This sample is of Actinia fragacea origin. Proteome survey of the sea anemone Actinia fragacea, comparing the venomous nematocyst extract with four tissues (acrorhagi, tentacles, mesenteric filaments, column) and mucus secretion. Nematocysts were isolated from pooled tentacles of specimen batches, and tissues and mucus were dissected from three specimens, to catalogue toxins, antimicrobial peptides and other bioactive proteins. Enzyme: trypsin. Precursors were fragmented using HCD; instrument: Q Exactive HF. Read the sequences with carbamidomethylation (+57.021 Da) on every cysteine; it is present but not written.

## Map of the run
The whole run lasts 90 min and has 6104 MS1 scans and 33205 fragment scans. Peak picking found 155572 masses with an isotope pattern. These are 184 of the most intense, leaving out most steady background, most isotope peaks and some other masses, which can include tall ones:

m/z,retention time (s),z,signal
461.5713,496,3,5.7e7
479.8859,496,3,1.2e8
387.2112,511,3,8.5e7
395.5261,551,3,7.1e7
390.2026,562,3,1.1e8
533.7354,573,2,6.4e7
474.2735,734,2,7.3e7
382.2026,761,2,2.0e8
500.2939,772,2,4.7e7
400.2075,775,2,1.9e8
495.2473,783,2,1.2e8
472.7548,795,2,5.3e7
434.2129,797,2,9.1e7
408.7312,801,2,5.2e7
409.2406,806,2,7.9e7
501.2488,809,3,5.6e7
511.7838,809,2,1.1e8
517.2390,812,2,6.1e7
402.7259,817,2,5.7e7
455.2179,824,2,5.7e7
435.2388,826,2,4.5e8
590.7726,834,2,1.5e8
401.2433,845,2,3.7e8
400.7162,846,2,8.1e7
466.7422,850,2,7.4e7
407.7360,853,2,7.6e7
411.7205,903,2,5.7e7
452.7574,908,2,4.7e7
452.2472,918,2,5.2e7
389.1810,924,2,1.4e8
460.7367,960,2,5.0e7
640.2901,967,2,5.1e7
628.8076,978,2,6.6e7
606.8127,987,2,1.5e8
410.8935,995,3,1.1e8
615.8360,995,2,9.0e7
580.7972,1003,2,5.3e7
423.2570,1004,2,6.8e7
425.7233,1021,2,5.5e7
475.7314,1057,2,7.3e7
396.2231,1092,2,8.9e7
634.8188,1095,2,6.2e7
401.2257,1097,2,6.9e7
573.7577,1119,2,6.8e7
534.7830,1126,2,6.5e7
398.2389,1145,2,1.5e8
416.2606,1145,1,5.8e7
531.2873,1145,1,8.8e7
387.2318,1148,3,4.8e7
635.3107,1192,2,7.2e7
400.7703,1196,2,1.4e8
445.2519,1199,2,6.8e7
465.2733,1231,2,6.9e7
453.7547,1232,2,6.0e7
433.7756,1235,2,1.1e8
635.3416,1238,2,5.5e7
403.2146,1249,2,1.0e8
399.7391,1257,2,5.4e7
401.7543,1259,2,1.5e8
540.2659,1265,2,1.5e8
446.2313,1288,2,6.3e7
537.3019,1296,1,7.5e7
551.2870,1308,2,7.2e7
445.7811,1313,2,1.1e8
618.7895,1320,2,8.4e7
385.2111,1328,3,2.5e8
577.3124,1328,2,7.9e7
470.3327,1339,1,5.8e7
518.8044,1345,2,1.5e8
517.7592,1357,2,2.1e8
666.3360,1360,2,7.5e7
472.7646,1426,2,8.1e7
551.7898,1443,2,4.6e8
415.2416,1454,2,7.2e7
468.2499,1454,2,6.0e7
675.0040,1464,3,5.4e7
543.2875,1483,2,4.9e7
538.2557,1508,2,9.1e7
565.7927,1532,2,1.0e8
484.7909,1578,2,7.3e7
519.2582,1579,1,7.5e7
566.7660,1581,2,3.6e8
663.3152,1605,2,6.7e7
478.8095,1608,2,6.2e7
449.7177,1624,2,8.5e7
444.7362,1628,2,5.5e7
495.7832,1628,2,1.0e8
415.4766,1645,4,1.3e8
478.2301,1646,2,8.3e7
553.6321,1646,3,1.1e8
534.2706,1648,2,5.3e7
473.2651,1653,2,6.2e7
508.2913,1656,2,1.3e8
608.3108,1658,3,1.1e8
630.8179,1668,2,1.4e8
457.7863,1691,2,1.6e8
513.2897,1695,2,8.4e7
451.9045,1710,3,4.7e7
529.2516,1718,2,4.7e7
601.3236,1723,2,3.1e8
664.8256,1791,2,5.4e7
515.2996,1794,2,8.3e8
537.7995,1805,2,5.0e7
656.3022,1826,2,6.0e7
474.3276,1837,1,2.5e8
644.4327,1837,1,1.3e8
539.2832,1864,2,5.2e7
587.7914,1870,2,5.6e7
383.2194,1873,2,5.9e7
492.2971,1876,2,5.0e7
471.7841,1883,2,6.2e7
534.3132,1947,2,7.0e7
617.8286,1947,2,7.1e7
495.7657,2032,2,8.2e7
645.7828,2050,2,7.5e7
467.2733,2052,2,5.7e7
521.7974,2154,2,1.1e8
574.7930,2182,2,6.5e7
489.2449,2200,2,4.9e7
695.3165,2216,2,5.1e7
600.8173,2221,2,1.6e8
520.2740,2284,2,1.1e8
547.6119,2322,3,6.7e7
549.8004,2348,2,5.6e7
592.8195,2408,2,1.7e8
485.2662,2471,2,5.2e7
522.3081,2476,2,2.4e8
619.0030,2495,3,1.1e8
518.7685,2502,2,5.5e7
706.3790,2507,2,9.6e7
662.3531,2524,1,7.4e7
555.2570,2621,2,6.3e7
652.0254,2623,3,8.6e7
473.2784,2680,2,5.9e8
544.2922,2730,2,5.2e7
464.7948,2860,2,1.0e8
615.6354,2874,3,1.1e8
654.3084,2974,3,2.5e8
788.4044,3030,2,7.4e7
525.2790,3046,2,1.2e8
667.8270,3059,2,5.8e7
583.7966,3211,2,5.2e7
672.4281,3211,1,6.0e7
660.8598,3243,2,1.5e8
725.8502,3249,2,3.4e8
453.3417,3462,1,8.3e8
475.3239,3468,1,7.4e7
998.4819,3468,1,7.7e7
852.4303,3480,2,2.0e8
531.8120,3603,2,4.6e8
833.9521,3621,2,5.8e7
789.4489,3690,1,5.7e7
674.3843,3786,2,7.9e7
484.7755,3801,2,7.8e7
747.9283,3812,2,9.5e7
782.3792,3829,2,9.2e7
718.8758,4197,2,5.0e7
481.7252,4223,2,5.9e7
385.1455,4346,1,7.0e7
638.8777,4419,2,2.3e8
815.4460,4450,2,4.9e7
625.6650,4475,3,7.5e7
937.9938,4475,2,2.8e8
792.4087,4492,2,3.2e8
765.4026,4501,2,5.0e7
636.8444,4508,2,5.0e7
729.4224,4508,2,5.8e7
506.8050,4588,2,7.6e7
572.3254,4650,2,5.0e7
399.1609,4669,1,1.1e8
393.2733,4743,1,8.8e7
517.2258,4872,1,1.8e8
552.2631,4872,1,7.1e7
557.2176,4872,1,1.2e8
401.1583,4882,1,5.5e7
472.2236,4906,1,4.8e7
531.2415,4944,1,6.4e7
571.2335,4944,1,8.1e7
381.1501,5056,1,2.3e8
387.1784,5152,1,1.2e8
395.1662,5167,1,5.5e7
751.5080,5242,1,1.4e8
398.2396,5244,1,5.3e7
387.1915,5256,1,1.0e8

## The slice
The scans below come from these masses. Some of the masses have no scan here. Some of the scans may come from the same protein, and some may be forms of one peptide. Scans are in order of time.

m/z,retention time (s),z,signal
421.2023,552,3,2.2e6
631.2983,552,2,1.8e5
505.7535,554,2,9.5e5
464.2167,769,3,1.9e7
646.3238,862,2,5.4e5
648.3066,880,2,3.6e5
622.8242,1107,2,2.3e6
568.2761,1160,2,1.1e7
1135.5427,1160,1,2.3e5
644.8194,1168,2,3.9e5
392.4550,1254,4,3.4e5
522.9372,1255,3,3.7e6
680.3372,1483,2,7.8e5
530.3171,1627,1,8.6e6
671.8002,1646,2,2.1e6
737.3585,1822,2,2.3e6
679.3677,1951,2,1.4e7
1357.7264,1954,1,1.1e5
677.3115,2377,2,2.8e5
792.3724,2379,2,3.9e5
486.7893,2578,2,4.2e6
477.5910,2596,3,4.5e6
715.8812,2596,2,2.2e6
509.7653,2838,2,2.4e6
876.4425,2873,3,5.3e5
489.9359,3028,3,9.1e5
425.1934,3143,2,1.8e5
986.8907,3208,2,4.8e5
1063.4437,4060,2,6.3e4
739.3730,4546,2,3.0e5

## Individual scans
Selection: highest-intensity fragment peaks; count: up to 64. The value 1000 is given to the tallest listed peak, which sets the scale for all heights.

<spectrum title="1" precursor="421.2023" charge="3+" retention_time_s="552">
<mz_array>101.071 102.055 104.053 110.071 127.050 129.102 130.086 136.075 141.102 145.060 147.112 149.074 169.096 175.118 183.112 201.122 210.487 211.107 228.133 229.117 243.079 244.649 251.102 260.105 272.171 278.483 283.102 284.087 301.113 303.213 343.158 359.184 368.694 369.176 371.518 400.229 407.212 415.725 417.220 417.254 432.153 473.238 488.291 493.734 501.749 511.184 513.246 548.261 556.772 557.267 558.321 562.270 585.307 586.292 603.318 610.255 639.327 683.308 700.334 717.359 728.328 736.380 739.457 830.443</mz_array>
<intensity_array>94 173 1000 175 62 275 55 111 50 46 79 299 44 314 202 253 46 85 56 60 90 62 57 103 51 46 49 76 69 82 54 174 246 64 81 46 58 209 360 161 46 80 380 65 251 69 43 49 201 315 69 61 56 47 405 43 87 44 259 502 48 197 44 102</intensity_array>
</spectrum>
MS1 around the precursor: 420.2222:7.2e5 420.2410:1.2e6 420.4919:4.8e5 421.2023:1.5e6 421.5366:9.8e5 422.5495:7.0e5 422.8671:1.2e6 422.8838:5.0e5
Identified fragments: y1 +R at 175.118, y2 +K at 303.213, y3 +N at 417.254, y4 +A at 488.291, y4^2 at 244.649, y5 +D at 603.318, y6 +N at 717.359, y6^2 at 359.184, y7 +L at 830.443, y7^2 at 415.725, y8^2 +D at 473.238, y9^2 +G at 501.749, b2 +MQ at 260.105, b4 +GD at 432.153, y3-NH3 at 400.229, y5-H2O at 585.307, y5-NH3 at 586.292, y6-NH3 at 700.334, y7-NH3^2 at 407.212, y10-H2O^2 at 556.772, y10-NH3^2 at 557.267, b2-NH3 at 243.079, int. DL-CO at 201.122, int. LN at 228.133, int. DL at 229.117, int. QGD at 301.113, int. DLN at 343.158, immonium Q at 101.071, immonium M at 104.053
Top candidate: MQGDLNDANKR, confident

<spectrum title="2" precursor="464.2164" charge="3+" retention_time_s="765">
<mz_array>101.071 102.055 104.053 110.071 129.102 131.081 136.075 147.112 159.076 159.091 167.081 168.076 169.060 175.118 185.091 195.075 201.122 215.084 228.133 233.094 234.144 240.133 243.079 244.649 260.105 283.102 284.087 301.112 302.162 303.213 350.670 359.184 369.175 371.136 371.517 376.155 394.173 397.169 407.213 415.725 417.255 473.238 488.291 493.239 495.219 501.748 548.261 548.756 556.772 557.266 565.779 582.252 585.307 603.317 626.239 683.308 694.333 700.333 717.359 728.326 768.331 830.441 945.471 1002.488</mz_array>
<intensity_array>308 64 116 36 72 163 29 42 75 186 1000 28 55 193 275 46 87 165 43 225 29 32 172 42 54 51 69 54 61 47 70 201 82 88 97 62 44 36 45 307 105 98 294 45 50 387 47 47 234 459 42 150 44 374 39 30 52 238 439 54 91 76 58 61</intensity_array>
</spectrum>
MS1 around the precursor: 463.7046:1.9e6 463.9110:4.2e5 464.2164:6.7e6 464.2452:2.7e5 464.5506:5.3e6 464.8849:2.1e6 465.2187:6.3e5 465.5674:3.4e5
Compared with scan 1, the neutral mass is about 129.04 Da heavier. Recurring here: that scan's y4^2, y5, y6, y6^2, y7, y7^2, y8^2 and y9^2.
Identified fragments: y1 +R at 175.118, y2 +K at 303.213, y3 +N at 417.255, y4 +A at 488.291, y4^2 at 244.649, y5 +D at 603.317, y5^2 at 302.162, y6 +N at 717.359, y6^2 at 359.184, y7 +L at 830.441, y7^2 at 415.725, y8 +D at 945.471, y8^2 at 473.238, y9 +G at 1002.488, y9^2 at 501.748, y10^2 +Q at 565.779, y5-H2O at 585.307, y6-NH3 at 700.333, y6-NH3^2 at 350.670, y7-NH3^2 at 407.213, y9-NH3^2 at 493.239, y10-H2O^2 at 556.772, y10-NH3^2 at 557.266, b2-H2O at 243.079, b3-H2O at 371.136, a1 at 102.055, a2 at 233.094, int. LN at 228.133, int. MQ at 260.105, int. QGD at 301.112, immonium Q at 101.071, immonium M at 104.053
Top candidate: EMQGDLNDANKR, confident

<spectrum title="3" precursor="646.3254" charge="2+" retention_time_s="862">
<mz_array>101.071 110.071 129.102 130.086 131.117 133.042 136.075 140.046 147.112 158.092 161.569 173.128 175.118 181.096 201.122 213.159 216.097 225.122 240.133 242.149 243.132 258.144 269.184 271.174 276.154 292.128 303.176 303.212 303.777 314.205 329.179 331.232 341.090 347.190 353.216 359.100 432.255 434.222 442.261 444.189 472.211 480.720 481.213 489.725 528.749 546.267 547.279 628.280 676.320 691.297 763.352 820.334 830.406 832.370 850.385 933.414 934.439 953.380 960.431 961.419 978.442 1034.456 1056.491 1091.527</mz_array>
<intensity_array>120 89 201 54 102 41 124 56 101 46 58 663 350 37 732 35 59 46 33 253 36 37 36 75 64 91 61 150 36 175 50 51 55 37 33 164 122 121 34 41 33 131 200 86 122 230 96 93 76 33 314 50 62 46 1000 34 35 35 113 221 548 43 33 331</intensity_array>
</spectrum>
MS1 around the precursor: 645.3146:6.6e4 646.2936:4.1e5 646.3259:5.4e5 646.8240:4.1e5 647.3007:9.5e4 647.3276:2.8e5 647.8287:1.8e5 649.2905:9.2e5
Identified fragments: y1 +R at 175.118, y2 +K at 303.212, y3 +E at 432.255, y4 +D at 547.279, y5 +E at 676.320, y6 +S at 763.352, y7 +S at 850.385, y8 +Q at 978.442, y8^2 at 489.725, y9 +L at 1091.527, y9^2 at 546.267, b2 +SL at 201.122, b3 +L at 314.205, b4 +Q at 442.261, y1-NH3 at 158.092, y7-H2O at 832.370, y8-H2O at 960.431, y8-NH3 at 961.419, y8-H2O^2 at 480.720, y8-NH3^2 at 481.213, a2 at 173.128, int. QS at 216.097, int. EK-H2O at 240.133, int. LQ at 242.149, int. EK at 258.144, int. LQS at 329.179, immonium Q at 101.071
Top candidate: SLLQSSEDEKR, confident

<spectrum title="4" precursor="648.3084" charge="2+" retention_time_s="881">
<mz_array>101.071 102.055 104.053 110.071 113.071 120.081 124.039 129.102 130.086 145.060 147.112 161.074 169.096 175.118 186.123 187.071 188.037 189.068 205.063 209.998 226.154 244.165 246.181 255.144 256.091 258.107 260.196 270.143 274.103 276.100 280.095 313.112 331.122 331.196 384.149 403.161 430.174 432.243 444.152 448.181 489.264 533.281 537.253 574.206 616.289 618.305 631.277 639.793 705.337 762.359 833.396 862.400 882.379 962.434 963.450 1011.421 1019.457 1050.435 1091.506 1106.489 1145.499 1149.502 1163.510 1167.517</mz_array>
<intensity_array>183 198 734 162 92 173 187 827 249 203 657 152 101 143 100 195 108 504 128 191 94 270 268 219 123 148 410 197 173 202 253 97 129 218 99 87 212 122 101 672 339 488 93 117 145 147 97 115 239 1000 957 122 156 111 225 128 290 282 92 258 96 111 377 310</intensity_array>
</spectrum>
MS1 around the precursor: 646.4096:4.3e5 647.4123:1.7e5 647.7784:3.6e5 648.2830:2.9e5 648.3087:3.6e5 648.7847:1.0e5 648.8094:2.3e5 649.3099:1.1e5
Identified fragments: y1 +K at 147.112, y2 +V at 246.181, y8 at 882.379, y9 +E at 1011.421, y11 +GV at 1167.517, b2 +KG at 186.123, b6 at 616.289, b10 at 1050.435, b11 +V at 1149.502, y1-H2O at 129.102, y1-NH3 at 130.086, b2-NH3 at 169.096, precursor-NH3^2 at 639.793, immonium E at 102.055, immonium M at 104.053
Top candidate: KGVESDMSSEVK, confident

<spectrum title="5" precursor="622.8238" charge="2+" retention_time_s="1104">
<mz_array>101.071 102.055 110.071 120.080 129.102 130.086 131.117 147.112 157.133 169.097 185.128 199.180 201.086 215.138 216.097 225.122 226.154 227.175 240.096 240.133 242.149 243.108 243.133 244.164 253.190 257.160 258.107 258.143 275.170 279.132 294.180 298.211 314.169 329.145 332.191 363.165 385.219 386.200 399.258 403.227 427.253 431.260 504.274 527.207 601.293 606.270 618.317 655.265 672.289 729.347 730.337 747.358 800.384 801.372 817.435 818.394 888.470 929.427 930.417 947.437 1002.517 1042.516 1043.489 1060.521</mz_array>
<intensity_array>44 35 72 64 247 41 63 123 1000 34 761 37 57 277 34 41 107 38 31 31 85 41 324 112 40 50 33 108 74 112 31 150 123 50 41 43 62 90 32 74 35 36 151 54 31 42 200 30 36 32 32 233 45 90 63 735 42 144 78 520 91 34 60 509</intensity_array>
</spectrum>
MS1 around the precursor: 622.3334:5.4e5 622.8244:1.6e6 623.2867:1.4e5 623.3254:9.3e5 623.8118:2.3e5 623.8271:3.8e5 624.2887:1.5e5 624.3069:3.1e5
Identified fragments: y1 +K at 147.112, y2 +Q at 275.170, y3 +Q at 403.227, y4 +T at 504.274, y5 +N at 618.317, y6 +E at 747.358, y7 +A at 818.394, y8 +E at 947.437, y9 +L at 1060.521, b2 +AI at 185.128, b3 +L at 298.211, b4 +E at 427.253, y1-H2O at 129.102, y1-NH3 at 130.086, y2-H2O at 257.160, y2-NH3 at 258.143, y3-H2O at 385.219, y3-NH3 at 386.200, y5-NH3 at 601.293, y6-H2O at 729.347, y6-NH3 at 730.337, y7-H2O at 800.384, y7-NH3 at 801.372, y8-H2O at 929.427, y8-NH3 at 930.417, y9-H2O at 1042.516, y9-NH3 at 1043.489, a2 at 157.133, a4 at 399.258, int. IL-CO at 199.180, int. EA at 201.086, int. LE-CO at 215.138, int. NT at 216.097, int. LE-H2O at 225.122, int. IL at 227.175, int. LE at 243.133, int. LEA at 314.169, immonium Q at 101.071, immonium E at 102.055
Top candidate: AILEAENTQQK, confident

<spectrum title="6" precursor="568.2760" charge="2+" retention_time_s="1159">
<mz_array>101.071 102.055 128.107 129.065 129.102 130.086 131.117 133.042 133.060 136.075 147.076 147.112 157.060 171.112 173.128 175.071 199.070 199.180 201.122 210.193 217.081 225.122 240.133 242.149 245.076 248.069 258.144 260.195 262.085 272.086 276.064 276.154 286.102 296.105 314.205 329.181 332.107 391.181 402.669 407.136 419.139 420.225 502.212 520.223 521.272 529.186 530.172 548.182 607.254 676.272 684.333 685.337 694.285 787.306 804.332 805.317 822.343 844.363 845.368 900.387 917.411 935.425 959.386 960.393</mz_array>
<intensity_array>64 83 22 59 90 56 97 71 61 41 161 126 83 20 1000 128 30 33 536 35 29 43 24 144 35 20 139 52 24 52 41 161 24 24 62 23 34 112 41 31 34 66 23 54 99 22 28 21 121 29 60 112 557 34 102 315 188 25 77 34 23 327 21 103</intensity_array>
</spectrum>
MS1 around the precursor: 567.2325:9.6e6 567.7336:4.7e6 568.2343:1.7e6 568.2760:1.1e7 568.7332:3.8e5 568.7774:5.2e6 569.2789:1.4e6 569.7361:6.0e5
Relative to scan 3, this peptide measures about 156.10 Da lighter. Recurring here: scan 3's b2 and b3. Shifted by that mass: that scan's y2 to 147.112 (y1 here), y3 to 276.154 (y2 here), y4 to 391.181 (y3 here), y5 to 520.223 (y4 here), y6 to 607.254 (y5 here).
Identified fragments: y1 +K at 147.112, y2 +E at 276.154, y3 +D at 391.181, y4 +E at 520.223, y5 +S at 607.254, y6 +S at 694.285, y7 +Q at 822.343, y8 +L at 935.425, b2 +SL at 201.122, b3 +L at 314.205, y1-H2O at 129.102, y1-NH3 at 130.086, y2-H2O at 258.144, y4-H2O at 502.212, y6-H2O at 676.272, y7-H2O at 804.332, y7-NH3 at 805.317, y7-H2O^2 at 402.669, y8-H2O at 917.411, a2 at 173.128, int. SS-CO at 147.076, int. SS-H2O at 157.060, int. SS at 175.071, int. SE-H2O at 199.070, int. SE at 217.081, int. LQ at 242.149, int. ED at 245.076, int. LQS at 329.181, int. SED at 332.107, int. SSED at 419.139, immonium Q at 101.071, immonium E at 102.055
Top candidate: SLLQSSEDEK, confident

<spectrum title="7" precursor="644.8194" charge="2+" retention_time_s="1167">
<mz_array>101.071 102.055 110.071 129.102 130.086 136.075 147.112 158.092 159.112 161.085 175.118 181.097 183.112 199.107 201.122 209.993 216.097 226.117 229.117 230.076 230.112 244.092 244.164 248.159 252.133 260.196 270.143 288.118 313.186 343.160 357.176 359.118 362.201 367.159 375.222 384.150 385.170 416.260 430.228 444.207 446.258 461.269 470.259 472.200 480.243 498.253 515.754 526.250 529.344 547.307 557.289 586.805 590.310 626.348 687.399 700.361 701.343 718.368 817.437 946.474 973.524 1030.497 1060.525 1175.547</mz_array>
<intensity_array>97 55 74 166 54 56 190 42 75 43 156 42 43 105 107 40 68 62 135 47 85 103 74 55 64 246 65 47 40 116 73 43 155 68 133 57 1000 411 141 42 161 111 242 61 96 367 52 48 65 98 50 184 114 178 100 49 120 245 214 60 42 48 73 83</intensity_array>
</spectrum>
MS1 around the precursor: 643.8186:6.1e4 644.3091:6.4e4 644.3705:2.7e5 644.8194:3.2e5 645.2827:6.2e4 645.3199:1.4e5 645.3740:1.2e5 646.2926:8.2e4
Identified fragments: y1 +K at 147.112, y2 +T at 248.159, y3 +N at 362.201, y4 +V at 461.269, y5 +E at 590.310, y6 +Q at 718.368, y7 +V at 817.437, y8 +E at 946.474, y9 +N at 1060.525, y10 +D at 1175.547, b2 +LD at 229.117, b3 +N at 343.160, b4 +E at 472.200, y1-H2O at 129.102, y1-NH3 at 130.086, y6-H2O at 700.361, y6-NH3 at 701.343, a2 at 201.122, a4 at 444.207, int. EVQ at 357.176, int. DNE at 359.118, immonium Q at 101.071, immonium E at 102.055
Top candidate: LDNEVQEVNTK, confident

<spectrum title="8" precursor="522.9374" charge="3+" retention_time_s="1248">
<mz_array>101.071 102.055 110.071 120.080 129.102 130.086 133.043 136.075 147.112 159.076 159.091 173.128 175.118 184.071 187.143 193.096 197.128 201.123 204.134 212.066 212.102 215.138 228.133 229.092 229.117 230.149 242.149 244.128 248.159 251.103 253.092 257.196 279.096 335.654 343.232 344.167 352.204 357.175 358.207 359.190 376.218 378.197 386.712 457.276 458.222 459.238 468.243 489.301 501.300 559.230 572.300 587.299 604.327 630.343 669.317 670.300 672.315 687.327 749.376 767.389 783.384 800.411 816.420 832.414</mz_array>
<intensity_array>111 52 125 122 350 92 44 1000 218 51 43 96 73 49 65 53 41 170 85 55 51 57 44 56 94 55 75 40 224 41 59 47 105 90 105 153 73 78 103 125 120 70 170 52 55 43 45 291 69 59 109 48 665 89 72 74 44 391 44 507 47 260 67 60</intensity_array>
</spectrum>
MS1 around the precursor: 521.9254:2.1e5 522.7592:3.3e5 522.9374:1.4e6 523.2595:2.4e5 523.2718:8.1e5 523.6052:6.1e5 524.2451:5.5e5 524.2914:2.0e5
Identified fragments: y1 +K at 147.112, y2 +T at 248.159, y3 +Q at 376.218, y4 +L at 489.301, y5 +D at 604.327, y6 +Y at 767.389, b2 +KK at 257.196, b2^2 at 129.102, b4 +AE at 457.276, b5 +D at 572.300, b6 +D at 687.327, b6^2 at 344.167, b7 +L at 800.411, y1-NH3 at 130.086, y2-H2O at 230.149, y3-H2O at 358.207, y3-NH3 at 359.190, y5-NH3 at 587.299, y6-H2O at 749.376, b6-H2O at 669.317, b6-NH3 at 670.300, b6-NH3^2 at 335.654, b7-NH3 at 783.384, int. DL-CO at 201.123, int. DL at 229.117, int. LQ at 242.149, int. YD-CO at 251.103, int. YD at 279.096, int. DLQ at 357.175, int. DLQT at 458.222, immonium Q at 101.071, immonium E at 102.055, immonium Y at 136.075
Top candidate: KKAEDDLYDLQTK, confident

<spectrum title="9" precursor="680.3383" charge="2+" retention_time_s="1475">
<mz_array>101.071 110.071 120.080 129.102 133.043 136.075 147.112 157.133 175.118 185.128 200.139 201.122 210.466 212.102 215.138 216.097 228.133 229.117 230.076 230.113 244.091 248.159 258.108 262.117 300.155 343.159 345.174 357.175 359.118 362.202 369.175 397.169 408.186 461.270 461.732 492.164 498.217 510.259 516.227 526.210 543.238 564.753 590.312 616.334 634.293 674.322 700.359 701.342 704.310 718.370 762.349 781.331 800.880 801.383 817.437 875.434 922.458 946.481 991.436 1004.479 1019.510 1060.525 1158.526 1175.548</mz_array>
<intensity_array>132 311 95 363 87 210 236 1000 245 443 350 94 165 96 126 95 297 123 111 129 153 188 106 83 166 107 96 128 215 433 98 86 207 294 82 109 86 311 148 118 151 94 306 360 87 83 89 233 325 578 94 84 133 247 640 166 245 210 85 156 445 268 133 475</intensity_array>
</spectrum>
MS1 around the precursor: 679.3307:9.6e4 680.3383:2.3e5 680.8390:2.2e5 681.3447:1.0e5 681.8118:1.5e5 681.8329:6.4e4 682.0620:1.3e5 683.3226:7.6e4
Against scan 7, this peptide measures about 71.04 Da heavier. The peaks in common include that scan's y3, y4, y5, y6, y7, y8, y9 and y10. Shifted by that mass: that scan's b2 to 300.155 (b3 here), b4 to 543.238 (b5 here).
Identified fragments: y1 +K at 147.112, y2 +T at 248.159, y3 +N at 362.202, y4 +V at 461.270, y5 +E at 590.312, y6 +Q at 718.370, y7 +V at 817.437, y8 +E at 946.481, y9 +N at 1060.525, y10 +D at 1175.548, b2 +AL at 185.128, b3 +D at 300.155, b5 +NE at 543.238, y1-H2O at 129.102, y3-NH3 at 345.174, y6-H2O at 700.359, y6-NH3 at 701.342, y10-NH3 at 1158.526, b4-NH3 at 397.169, b5-NH3 at 526.210, a2 at 157.133, int. VQ-CO at 200.139, int. LD-CO at 201.122, int. NT at 216.097, int. VQ at 228.133, int. LD at 229.117, int. DN at 230.076, int. QE-CO at 230.113, int. NE at 244.091, int. QE at 258.108, int. LDN at 343.159, int. EVQ at 357.175, int. DNE at 359.118, immonium Q at 101.071
Top candidate: ALDNEVQEVNTK, confident

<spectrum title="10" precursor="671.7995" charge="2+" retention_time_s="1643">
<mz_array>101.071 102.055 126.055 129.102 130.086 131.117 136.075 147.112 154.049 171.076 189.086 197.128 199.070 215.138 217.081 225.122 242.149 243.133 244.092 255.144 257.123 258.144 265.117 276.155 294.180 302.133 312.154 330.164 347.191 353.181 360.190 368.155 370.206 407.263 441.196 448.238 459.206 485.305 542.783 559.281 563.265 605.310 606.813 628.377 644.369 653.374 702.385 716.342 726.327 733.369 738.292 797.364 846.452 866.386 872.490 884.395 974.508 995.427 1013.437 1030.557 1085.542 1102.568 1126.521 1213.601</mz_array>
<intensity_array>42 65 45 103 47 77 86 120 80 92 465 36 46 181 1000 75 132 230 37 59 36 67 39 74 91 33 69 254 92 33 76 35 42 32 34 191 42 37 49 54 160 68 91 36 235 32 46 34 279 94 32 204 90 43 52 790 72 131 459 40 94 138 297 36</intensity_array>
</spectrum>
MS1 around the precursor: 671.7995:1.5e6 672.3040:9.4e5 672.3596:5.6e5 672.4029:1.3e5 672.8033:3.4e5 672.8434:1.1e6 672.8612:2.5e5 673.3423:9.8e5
Identified fragments: y1 +K at 147.112, y2 +E at 276.155, y3 +A at 347.191, y4 +T at 448.238, y5 +D at 563.265, y6 +Y at 726.327, y7 +A at 797.364, y8 +S at 884.395, y9 +E at 1013.437, y10 +L at 1126.521, b2 +SE at 217.081, b3 +L at 330.164, b4 +E at 459.206, y1-H2O at 129.102, y1-NH3 at 130.086, y2-H2O at 258.144, y8-H2O at 866.386, y9-H2O at 995.427, b2-H2O at 199.070, b3-H2O at 312.154, b4-H2O at 441.196, a2 at 189.086, int. EL-CO at 215.138, int. EL-H2O at 225.122, int. EL at 243.133, int. TAE at 302.133, immonium E at 102.055, immonium Y at 136.075
Top candidate: SELESAYDTAEK, confident

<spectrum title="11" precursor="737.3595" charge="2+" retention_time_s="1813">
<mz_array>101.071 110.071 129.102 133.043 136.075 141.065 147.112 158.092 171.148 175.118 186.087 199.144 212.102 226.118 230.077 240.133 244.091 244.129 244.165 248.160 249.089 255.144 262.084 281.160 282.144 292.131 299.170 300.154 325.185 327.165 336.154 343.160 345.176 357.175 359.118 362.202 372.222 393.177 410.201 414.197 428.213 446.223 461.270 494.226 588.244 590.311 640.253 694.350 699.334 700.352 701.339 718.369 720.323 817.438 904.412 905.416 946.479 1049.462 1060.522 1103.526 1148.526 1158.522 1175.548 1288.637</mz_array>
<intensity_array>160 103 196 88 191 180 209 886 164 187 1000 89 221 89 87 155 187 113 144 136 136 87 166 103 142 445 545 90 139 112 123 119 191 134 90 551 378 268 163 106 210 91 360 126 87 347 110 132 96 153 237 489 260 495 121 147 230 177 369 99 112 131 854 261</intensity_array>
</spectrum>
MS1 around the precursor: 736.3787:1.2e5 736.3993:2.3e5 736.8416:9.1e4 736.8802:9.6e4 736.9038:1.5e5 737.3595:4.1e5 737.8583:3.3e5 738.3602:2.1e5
Against scan 9, this peptide measures about 114.04 Da heavier. Recurring here: scan 9's y3, y4, y5, y6, y7, y8, y9 and y10. Shifted by that mass: that scan's b2 to 299.170 (b3 here), b3 to 414.197 (b4 here).
Identified fragments: y1 +K at 147.112, y2 +T at 248.160, y3 +N at 362.202, y4 +V at 461.270, y5 +E at 590.311, y6 +Q at 718.369, y7 +V at 817.438, y8 +E at 946.479, y9 +N at 1060.522, y10 +D at 1175.548, y11 +L at 1288.637, b2 +NA at 186.087, b3 +L at 299.170, b4 +D at 414.197, y1-H2O at 129.102, y3-NH3 at 345.176, y6-NH3 at 701.339, y10-NH3 at 1158.522, b3-H2O at 281.160, b3-NH3 at 282.144, b6-NH3 at 640.253, a2 at 158.092, int. DN at 230.077, int. NE at 244.091, int. ALD at 300.154, int. LDN at 343.160, int. EVQ at 357.175, int. DNE at 359.118, immonium Q at 101.071
Top candidate: NALDNEVQEVNTK, confident

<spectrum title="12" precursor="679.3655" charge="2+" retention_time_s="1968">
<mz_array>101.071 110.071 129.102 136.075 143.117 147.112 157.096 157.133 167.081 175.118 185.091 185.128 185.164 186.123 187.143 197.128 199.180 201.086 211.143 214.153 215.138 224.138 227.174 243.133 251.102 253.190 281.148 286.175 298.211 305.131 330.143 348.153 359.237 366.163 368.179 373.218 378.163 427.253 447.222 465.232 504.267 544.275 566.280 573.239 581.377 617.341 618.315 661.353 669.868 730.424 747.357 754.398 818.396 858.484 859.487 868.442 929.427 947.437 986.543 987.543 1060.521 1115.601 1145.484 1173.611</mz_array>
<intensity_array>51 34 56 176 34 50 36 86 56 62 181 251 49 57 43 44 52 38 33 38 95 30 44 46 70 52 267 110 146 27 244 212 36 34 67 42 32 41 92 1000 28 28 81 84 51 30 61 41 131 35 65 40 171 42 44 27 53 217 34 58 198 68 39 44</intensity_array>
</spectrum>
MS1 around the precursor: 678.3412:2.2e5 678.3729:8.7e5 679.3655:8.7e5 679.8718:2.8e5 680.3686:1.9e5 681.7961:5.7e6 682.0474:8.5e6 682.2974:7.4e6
Against scan 5, this peptide measures about 113.08 Da heavier. Recurring here: that scan's y1, y5, y6, y7, y8 and y9. Moved by the same mass: that scan's b2 to 298.211 (b3 here).
Identified fragments: y1 +K at 147.112, y5 at 618.315, y6 +E at 747.357, y7 +A at 818.396, y8 +E at 947.437, y9 +L at 1060.521, y10 +I at 1173.611, b2 +IA at 185.128, b3 +I at 298.211, y1-H2O at 129.102, y8-H2O at 929.427, a2 at 157.133, int. AILE at 427.253, immonium Q at 101.071
Top candidate: IAILEAENTQQK, confident

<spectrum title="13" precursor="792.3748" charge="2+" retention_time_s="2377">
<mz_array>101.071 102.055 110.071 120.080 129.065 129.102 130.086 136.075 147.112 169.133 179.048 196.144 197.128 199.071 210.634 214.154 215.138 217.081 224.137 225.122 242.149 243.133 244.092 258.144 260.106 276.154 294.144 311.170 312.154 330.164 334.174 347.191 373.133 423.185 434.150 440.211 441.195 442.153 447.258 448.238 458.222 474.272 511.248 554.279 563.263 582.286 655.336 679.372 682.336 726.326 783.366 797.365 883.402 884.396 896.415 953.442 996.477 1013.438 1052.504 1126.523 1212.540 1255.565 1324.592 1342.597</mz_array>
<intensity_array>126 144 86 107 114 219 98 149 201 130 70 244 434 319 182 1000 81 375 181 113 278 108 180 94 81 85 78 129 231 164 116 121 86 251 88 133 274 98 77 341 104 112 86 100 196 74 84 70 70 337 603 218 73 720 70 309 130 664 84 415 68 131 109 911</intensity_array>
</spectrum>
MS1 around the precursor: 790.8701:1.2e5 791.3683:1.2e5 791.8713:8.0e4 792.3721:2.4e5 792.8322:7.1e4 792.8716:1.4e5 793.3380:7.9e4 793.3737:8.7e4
Relative to scan 10, this peptide measures about 241.15 Da heavier. Shared peaks include that scan's y3, y4, y5, y6, y7, y8, y9 and y10. Moved by the same mass: that scan's b2 to 458.222 (b4 here).
Identified fragments: y1 +K at 147.112, y2 +E at 276.154, y3 +A at 347.191, y4 +T at 448.238, y5 +D at 563.263, y6 +Y at 726.326, y7 +A at 797.365, y8 +S at 884.396, y9 +E at 1013.438, y10 +L at 1126.523, y11 +E at 1255.565, y12 +S at 1342.597, b2 +QI at 242.149, b4 +SE at 458.222, y1-H2O at 129.102, y1-NH3 at 130.086, y2-H2O at 258.144, y3-NH3 at 330.164, y12-H2O at 1324.592, b2-H2O at 224.137, b2-NH3 at 225.122, b3-H2O at 311.170, b3-NH3 at 312.154, b4-H2O at 440.211, b4-NH3 at 441.195, b5-NH3 at 554.279, b6-H2O at 682.336, a1 at 101.071, a2 at 214.154, precursor-H2O^2 at 783.366, int. SE-H2O at 199.071, int. EL-CO at 215.138, int. SE at 217.081, int. EL at 243.133, immonium E at 102.055, immonium Y at 136.075
Top candidate: QISELESAYDTAEK, confident

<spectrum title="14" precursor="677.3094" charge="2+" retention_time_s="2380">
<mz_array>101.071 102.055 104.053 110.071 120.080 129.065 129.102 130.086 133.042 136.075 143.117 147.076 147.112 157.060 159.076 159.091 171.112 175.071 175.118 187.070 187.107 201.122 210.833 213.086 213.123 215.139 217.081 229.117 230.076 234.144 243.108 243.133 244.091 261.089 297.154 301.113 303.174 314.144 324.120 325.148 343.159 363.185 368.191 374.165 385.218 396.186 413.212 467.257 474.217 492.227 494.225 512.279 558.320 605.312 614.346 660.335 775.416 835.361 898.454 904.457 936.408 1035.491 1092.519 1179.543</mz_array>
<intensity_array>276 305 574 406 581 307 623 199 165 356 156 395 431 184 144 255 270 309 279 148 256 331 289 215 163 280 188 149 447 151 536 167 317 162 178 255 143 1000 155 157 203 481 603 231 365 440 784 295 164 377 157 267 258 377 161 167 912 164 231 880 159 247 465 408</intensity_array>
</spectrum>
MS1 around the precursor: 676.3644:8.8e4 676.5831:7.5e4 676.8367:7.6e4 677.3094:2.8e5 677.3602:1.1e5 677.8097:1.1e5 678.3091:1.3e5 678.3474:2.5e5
Identified fragments: y1 +K at 147.112, y3 +SE at 363.185, y4 +E at 492.227, y5 +L at 605.312, y7 +GL at 775.416, y8 +E at 904.457, y9 +M at 1035.491, y10 +G at 1092.519, y11 +S at 1179.543, b2 +SS at 175.071, y1-H2O at 129.102, y1-NH3 at 130.086, y4-H2O at 474.217, b2-H2O at 157.060, b3-H2O at 244.091, b4-H2O at 301.113, a2 at 147.076, immonium E at 102.055, immonium M at 104.053
Top candidate: SSSGMEGLLESEK, confident

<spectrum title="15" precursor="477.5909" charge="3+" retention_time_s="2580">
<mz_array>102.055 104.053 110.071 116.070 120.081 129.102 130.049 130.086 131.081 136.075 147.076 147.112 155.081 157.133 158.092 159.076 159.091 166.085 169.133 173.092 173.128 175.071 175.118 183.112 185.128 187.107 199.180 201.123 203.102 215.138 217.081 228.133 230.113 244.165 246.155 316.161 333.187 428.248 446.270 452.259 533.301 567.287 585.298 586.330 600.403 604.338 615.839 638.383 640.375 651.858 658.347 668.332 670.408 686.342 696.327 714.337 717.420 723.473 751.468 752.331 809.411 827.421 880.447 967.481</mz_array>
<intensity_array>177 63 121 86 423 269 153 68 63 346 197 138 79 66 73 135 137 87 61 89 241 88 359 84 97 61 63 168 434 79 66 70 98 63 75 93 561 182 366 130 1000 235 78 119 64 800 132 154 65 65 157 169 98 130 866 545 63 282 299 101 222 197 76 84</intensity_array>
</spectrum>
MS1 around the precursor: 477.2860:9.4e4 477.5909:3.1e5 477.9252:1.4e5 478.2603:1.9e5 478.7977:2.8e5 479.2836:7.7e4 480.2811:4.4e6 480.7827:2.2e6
Identified fragments: y1 +R at 175.118, y2 +A at 246.155, y3 +S at 333.187, y4 +L at 446.270, y5 +S at 533.301, y6 +A at 604.338, y7 +I at 717.420, y11^2 at 615.839, b5 at 585.298, b6 +E at 714.337, b7 +I at 827.421, y1-NH3 at 158.092, y3-NH3 at 316.161, y6-H2O at 586.330, b4-H2O at 452.259, b5-H2O at 567.287, b6-H2O at 696.327, b7-H2O at 809.411, b8-H2O at 880.447, b9-H2O at 967.481, a1 at 102.055, a2 at 173.092, a6 at 686.342, int. AS-CO at 131.081, int. AL-CO at 157.133, int. AS at 159.076, int. SL-CO at 173.128, int. SL-H2O at 183.112, int. AL at 185.128, int. SL at 201.123
Top candidate: EALRDEIASLSAR, confident

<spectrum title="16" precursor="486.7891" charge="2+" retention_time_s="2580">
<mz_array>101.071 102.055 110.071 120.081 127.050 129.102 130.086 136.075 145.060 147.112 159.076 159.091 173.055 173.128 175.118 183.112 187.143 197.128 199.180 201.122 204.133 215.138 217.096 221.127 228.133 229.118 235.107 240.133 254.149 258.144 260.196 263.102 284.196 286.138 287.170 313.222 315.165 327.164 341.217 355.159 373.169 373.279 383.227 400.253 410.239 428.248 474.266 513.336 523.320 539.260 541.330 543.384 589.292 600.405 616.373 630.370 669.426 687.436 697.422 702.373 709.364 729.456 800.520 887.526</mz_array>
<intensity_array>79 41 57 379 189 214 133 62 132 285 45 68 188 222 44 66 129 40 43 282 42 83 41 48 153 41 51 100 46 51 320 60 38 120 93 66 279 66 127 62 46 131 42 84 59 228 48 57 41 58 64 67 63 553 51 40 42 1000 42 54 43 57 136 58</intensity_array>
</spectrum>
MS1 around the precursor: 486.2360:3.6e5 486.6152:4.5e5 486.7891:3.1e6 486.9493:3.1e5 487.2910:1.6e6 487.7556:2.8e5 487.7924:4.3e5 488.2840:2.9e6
Identified fragments: y1 +K at 147.112, y2 +L at 260.196, y3 +I at 373.279, y5 +GL at 543.384, y6 +G at 600.405, y7 +S at 687.436, y8 +L at 800.520, b2 +GD at 173.055, b3 +L at 286.138, b4 +S at 373.169, y1-H2O at 129.102, y1-NH3 at 130.086, y7-H2O at 669.426, b4-H2O at 355.159, a2 at 145.060, a3 at 258.144, int. LS-CO at 173.128, int. LS-H2O at 183.112, int. LS at 201.122, int. GGL at 228.133, int. DL at 229.118, int. GLI at 284.196, int. LSGG at 315.165, int. GGLI at 341.217
Top candidate: GDLSGGLILK, confident

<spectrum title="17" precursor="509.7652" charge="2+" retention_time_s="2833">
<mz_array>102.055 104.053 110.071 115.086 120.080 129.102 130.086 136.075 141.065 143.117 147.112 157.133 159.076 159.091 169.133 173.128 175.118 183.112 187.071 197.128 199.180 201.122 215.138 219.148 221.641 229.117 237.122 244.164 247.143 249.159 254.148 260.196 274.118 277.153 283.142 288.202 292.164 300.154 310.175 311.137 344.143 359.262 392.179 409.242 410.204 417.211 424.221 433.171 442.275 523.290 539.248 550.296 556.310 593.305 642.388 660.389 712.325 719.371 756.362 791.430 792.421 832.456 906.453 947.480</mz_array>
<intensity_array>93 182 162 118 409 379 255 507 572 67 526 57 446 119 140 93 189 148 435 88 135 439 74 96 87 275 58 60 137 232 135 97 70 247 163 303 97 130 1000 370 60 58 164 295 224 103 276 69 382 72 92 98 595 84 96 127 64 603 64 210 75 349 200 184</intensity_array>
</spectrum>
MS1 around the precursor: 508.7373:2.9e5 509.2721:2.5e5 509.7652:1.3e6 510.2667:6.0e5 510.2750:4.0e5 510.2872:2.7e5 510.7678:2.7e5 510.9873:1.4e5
Identified fragments: y1 +K at 147.112, y2 +Y at 310.175, y3 +V at 409.242, y4 +F at 556.310, y5 +Y at 719.371, y6 +L at 832.456, y7 +D at 947.480, b2 +AD at 187.071, b3 +L at 300.154, y1-H2O at 129.102, y1-NH3 at 130.086, y2-H2O at 292.164, a2 at 159.076, int. DL-CO at 201.122, int. FV-CO at 219.148, int. DL at 229.117, int. FV at 247.143, int. LY-CO at 249.159, int. LY at 277.153, int. YF-CO at 283.142, int. YF at 311.137, int. DLY at 392.179, int. YFV at 410.204, int. LYF at 424.221, int. LYFV at 523.290, int. DLYF at 539.248, immonium F at 120.080, immonium Y at 136.075
Top candidate: ADLYFVYK, confident

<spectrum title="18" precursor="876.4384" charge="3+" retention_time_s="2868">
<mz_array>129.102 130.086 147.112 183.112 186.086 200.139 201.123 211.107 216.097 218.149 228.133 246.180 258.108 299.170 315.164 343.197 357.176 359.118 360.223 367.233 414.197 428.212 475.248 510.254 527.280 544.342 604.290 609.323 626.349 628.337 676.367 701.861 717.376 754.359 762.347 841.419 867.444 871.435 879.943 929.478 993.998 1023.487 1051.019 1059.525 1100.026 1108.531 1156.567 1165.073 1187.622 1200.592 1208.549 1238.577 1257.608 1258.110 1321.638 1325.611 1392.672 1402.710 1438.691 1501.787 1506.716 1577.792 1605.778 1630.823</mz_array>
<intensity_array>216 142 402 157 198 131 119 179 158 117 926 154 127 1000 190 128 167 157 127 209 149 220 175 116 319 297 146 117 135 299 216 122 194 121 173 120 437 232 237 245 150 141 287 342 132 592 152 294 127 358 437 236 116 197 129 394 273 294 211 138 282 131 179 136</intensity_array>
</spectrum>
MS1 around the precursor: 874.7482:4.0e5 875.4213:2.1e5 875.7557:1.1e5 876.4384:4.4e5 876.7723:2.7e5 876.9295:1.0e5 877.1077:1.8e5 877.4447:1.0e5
Identified fragments: y1 +K at 147.112, y2 +A at 218.149, y4 +EQ at 475.248, y5 +E at 604.290, y6 +L at 717.376, y9 +NDI at 1059.525, y10 +K at 1187.622, y12 +NT at 1402.710, y12^2 at 701.861, y13 +V at 1501.787, y14 +E at 1630.823, y15^2 +Q at 879.943, y16^2 +V at 929.478, y17^2 +E at 993.998, y18^2 +N at 1051.019, y19^2 +D at 1108.531, y20^2 +L at 1165.073, y21^2 +A at 1200.592, y22^2 +N at 1257.608, b2 +IN at 228.133, b3 +A at 299.170, b5 +LD at 527.280, y1-H2O at 129.102, y1-NH3 at 130.086, y2-NH3 at 201.123, y15-NH3^2 at 871.435, y19-NH3^2 at 1100.026, y20-NH3^2 at 1156.567, b2-NH3 at 211.107, b5-NH3 at 510.254, b12-H2O at 1321.638, a2 at 200.139, int. NA at 186.086, int. NT at 216.097, int. QE at 258.108, int. VNT at 315.164, int. EVQ at 357.176, int. DNE at 359.118, int. NALD at 414.197, y22^2 13C at 1258.110
Top candidate: INALDNEVQEVNTKNDILEEQAK, confident

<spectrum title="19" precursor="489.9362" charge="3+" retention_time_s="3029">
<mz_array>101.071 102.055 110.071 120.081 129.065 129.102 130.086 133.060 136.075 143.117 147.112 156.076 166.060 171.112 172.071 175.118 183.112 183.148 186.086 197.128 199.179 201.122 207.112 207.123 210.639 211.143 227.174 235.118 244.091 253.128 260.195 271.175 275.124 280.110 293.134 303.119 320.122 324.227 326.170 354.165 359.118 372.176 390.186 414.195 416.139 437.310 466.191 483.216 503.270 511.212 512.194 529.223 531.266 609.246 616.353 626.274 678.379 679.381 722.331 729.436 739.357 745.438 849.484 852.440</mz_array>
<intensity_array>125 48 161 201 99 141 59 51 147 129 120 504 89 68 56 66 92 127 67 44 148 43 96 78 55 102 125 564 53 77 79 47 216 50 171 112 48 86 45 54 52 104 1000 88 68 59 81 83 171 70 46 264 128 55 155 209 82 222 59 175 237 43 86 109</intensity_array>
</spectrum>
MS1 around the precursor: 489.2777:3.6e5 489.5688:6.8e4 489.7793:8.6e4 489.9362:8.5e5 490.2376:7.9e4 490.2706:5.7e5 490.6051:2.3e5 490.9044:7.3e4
Identified fragments: y1 +H at 156.076, y2 +H at 293.134, y3 +P at 390.186, y4 +I at 503.270, y5 +L at 616.353, y6 +L at 729.436, b2 +IG at 171.112, b4 +NE at 414.195, b5 +D at 529.223, b6 +P at 626.274, b7 +I at 739.357, b8 +L at 852.440, y2-H2O at 275.124, y3-H2O at 372.176, b5-H2O at 511.212, b5-NH3 at 512.194, b6-NH3 at 609.246, b7-NH3 at 722.331, a2 at 143.117, int. GN at 172.071, int. PI-CO at 183.148, int. IL-CO at 199.179, int. PH-CO at 207.123, int. PI at 211.143, int. IL at 227.174, int. PH at 235.118, int. NE at 244.091, int. PIL at 324.227, int. DPI at 326.170, int. NED at 359.118, int. GNED at 416.139, int. PILL at 437.310, immonium E at 102.055, immonium H at 110.071
Top candidate: IGNEDPILLIPHH, confident

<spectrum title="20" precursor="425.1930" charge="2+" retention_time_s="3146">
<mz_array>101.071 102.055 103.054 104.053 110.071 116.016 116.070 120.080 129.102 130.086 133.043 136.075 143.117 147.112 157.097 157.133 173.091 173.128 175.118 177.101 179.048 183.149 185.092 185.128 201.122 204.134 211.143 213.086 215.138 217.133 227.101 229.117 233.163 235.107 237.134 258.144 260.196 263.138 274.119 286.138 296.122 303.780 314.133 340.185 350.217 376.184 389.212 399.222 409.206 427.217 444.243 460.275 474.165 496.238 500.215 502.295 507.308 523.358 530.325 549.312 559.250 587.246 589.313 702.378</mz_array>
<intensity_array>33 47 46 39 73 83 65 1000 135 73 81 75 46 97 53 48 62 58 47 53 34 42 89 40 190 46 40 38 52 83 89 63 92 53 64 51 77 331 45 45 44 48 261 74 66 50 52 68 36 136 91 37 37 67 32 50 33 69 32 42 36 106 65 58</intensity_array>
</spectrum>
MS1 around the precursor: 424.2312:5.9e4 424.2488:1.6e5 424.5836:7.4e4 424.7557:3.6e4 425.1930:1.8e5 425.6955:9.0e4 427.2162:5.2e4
Identified fragments: y2 +PF at 263.138, b2 +SP at 185.092, b3 +E at 314.133, b4 +L at 427.217, b5 +C at 587.246, b3-H2O at 296.122, b4-H2O at 409.206, a2 at 157.097, a3 at 286.138, a4 at 399.222, a5 at 559.250, int. PEL at 340.185, int. PELC at 500.215, immonium E at 102.055, immonium F at 120.080, immonium C(cam) at 133.043
Top candidate: SPELCPF, likely

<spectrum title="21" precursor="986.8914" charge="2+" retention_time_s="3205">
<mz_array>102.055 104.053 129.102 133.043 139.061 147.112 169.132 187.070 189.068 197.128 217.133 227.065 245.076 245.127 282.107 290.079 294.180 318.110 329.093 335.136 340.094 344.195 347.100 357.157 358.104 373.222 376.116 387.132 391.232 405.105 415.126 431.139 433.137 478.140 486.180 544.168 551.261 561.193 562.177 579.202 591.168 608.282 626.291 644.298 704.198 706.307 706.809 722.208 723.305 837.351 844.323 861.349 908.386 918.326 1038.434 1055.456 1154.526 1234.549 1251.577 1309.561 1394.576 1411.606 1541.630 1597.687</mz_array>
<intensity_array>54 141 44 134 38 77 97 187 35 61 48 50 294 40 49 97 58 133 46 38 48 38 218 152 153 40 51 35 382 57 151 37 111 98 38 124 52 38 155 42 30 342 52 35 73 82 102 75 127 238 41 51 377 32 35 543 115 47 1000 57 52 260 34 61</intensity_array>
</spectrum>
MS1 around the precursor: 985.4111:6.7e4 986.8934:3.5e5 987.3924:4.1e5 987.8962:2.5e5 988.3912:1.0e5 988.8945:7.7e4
Identified fragments: y1 +K at 147.112, y2 +F at 294.180, y3 +P at 391.232, y4 +C at 551.261, y5 +G at 608.282, y6 +D at 723.305, y7 +N at 837.351, y8 +A at 908.386, y9 +F at 1055.456, y10 +V at 1154.526, y11 +P at 1251.577, y11^2 at 626.291, y12 +C at 1411.606, y12^2 at 706.307, b2 +ED at 245.076, b3 +M at 376.116, b4 +G at 433.137, b5 +E at 562.177, b6 +C at 722.208, b8 +PV at 918.326, y1-H2O at 129.102, y3-H2O at 373.222, y9-NH3 at 1038.434, y11-NH3 at 1234.549, y12-NH3 at 1394.576, b2-H2O at 227.065, b3-H2O at 358.104, b4-H2O at 415.126, b5-H2O at 544.168, b6-H2O at 704.198, a1 at 102.055, int. PV-CO at 169.132, int. GE at 187.070, int. MG at 189.068, int. PV at 197.128, int. PF-CO at 217.133, int. PF at 245.127, int. EC at 290.079, int. MGE at 318.110, int. GEC-H2O at 329.093, int. PVF at 344.195, int. GEC at 347.100, int. CPV at 357.157, int. ECP at 387.132, int. MGEC at 478.140, int. PVFAND at 644.298, immonium M at 104.053, immonium C(cam) at 133.043, y12^2 13C at 706.809
Top candidate: EDMGECPVFANDGCPFK, confident

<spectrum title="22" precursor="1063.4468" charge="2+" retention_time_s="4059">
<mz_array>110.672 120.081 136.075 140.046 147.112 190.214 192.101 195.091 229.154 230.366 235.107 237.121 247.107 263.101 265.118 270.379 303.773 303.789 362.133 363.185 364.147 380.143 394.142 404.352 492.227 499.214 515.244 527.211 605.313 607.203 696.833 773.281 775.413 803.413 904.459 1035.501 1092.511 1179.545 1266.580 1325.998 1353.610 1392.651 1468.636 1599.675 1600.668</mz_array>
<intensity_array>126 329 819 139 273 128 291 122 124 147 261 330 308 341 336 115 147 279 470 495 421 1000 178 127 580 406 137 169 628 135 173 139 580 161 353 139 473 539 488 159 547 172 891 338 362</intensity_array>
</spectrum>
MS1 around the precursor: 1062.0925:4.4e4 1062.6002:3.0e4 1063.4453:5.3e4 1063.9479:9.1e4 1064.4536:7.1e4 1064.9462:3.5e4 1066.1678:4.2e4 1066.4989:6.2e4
Relative to scan 14, this peptide measures about 772.27 Da heavier. Recurring here: scan 14's y3, y4, y5, y7, y8, y9, y10 and y11.
Identified fragments: y1 +K at 147.112, y3 +SE at 363.185, y4 +E at 492.227, y5 +L at 605.313, y7 +GL at 775.413, y8 +E at 904.459, y9 +M at 1035.501, y10 +G at 1092.511, y11 +S at 1179.545, y12 +S at 1266.580, y13 +S at 1353.610, y14 +D at 1468.636, y15 +M at 1599.675, b2 +YT at 265.118, b3 +D at 380.143, b4 +F at 527.211, b6 +MD at 773.281, b2-H2O at 247.107, b3-H2O at 362.133, a2 at 237.121, a4 at 499.214, int. DF-CO at 235.107, int. DF at 263.101, int. TDF at 364.147, int. DFM at 394.142, immonium F at 120.081, immonium Y at 136.075, y15 13C at 1600.668
Top candidate: YTDFMDSSSGMEGLLESEK, confident

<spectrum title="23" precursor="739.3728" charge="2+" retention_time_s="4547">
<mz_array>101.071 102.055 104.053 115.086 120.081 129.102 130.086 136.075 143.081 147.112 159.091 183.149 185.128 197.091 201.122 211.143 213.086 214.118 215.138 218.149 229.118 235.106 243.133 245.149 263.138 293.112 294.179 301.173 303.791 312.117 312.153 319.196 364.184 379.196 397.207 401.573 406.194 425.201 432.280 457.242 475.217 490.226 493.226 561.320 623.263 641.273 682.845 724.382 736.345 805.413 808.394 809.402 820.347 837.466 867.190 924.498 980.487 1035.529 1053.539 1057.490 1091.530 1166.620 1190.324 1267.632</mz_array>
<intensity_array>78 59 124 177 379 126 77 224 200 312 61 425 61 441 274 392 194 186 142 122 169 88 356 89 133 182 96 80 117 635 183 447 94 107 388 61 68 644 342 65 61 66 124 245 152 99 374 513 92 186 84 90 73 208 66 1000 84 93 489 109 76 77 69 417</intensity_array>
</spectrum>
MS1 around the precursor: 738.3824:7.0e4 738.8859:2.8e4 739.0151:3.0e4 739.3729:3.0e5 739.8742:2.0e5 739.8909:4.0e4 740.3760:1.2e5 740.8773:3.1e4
Identified fragments: y1 +K at 147.112, y2 +A at 218.149, y3 +T at 319.196, y4 +I at 432.280, y5 +E at 561.320, y6 +Y at 724.382, y7 +L at 837.466, y8 +S at 924.498, y9 +E at 1053.539, y10 +L at 1166.620, b2 +VN(-nh3) at 197.091, b3 +D at 312.117, b4 +L at 425.201, b6 +ES at 641.273, y1-H2O at 129.102, y1-NH3 at 130.086, y2-NH3 at 201.122, y9-H2O at 1035.529, b6-H2O at 623.263, b7-H2O at 736.345, a4 at 397.207, int. IT at 215.138, int. DL at 229.118, int. LE at 243.133, int. YE at 293.112, int. SLY at 364.184, int. LYE at 406.194, int. ESLY at 493.226, immonium E at 102.055, immonium Y at 136.075
Top candidate: VN(-nh3)DLESLYEITAK, likely

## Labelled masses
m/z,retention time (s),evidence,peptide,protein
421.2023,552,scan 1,MQGDLNDANKR,Major antigen-like (A0A6P8ILG1)
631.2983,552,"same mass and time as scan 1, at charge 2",MQGDLNDANKR,Major antigen-like (A0A6P8ILG1)
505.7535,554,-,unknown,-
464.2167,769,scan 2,EMQGDLNDANKR,Major antigen-like (A0A6P8ILG1)
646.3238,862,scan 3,SLLQSSEDEKR,Major antigen-like (A0A6P8ILG1)
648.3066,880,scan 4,KGVESDMSSEVK,heme oxygenase (biliverdin-producing) (A0A6P8I4I4)
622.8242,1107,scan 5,AILEAENTQQK,Major antigen-like (A0A6P8ILG1)
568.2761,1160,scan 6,SLLQSSEDEK,Major antigen-like (A0A6P8ILG1)
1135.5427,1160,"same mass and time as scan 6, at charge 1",SLLQSSEDEK,Major antigen-like (A0A6P8ILG1)
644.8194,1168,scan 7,LDNEVQEVNTK,Major antigen-like (A0A6P8ILG1)
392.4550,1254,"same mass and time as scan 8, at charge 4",KKAEDDLYDLQTK,Major antigen-like (A0A6P8ILG1)
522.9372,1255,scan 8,KKAEDDLYDLQTK,Major antigen-like (A0A6P8ILG1)
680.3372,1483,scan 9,ALDNEVQEVNTK,Major antigen-like (A0A6P8ILG1)
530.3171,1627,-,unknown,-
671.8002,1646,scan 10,SELESAYDTAEK,Major antigen-like (A0A6P8ILG1)
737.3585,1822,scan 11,NALDNEVQEVNTK,Major antigen-like (A0A6P8ILG1)
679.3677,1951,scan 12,IAILEAENTQQK,Major antigen-like (A0A6P8ILG1)
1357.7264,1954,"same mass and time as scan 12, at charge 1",IAILEAENTQQK,Major antigen-like (A0A6P8ILG1)
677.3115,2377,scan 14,SSSGMEGLLESEK,Major antigen-like (A0A6P8ILG1)
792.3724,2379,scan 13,QISELESAYDTAEK,Major antigen-like (A0A6P8ILG1)
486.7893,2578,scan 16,GDLSGGLILK,heme oxygenase (biliverdin-producing) (A0A6P8I4I4)
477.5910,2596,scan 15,EALRDEIASLSAR,Major antigen-like (A0A6P8ILG1)
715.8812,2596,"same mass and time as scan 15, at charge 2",EALRDEIASLSAR,Major antigen-like (A0A6P8ILG1)
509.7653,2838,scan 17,ADLYFVYK,heme oxygenase (biliverdin-producing) (A0A6P8I4I4)
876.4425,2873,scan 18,INALDNEVQEVNTKNDILEEQAK,Major antigen-like (A0A6P8ILG1)
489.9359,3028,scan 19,IGNEDPILLIPHH,heme oxygenase (biliverdin-producing) (A0A6P8I4I4)
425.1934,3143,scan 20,SPELCPF (uncertain),"heme oxygenase (biliverdin-producing) (A0A6P8I4I4), if the peptide is right"
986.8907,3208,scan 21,EDMGECPVFANDGCPFK,heme oxygenase (biliverdin-producing) (A0A6P8I4I4)
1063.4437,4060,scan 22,YTDFMDSSSGMEGLLESEK,Major antigen-like (A0A6P8ILG1)
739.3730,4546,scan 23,VN(-nh3)DLESLYEITAK (uncertain),"Major antigen-like (A0A6P8ILG1), if the peptide is right"

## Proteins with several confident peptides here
- Scans 1, 2, 3, 5, 6, 7, 8, 9, 10, 11, 12, 13, 14, 15, 18 and 22: 16 peptides of Major antigen-like (LOC116302485, A0A6P8ILG1, Actinia tenebrosa). These scans cover residues 212-224, 593-627, 655-668, 773-783, 831-849, 937-949 and 985-996 of its 2835 residues. Scan 23 may belong here too.
- Scans 4, 16, 17, 19 and 21: 5 peptides of heme oxygenase (biliverdin-producing) (LOC116298139, A0A6P8I4I4, Actinia tenebrosa). These scans cover residues 39-50, 177-193, 278-285, 347-359 and 365-374 of its 530 residues. Scan 20 may belong here too.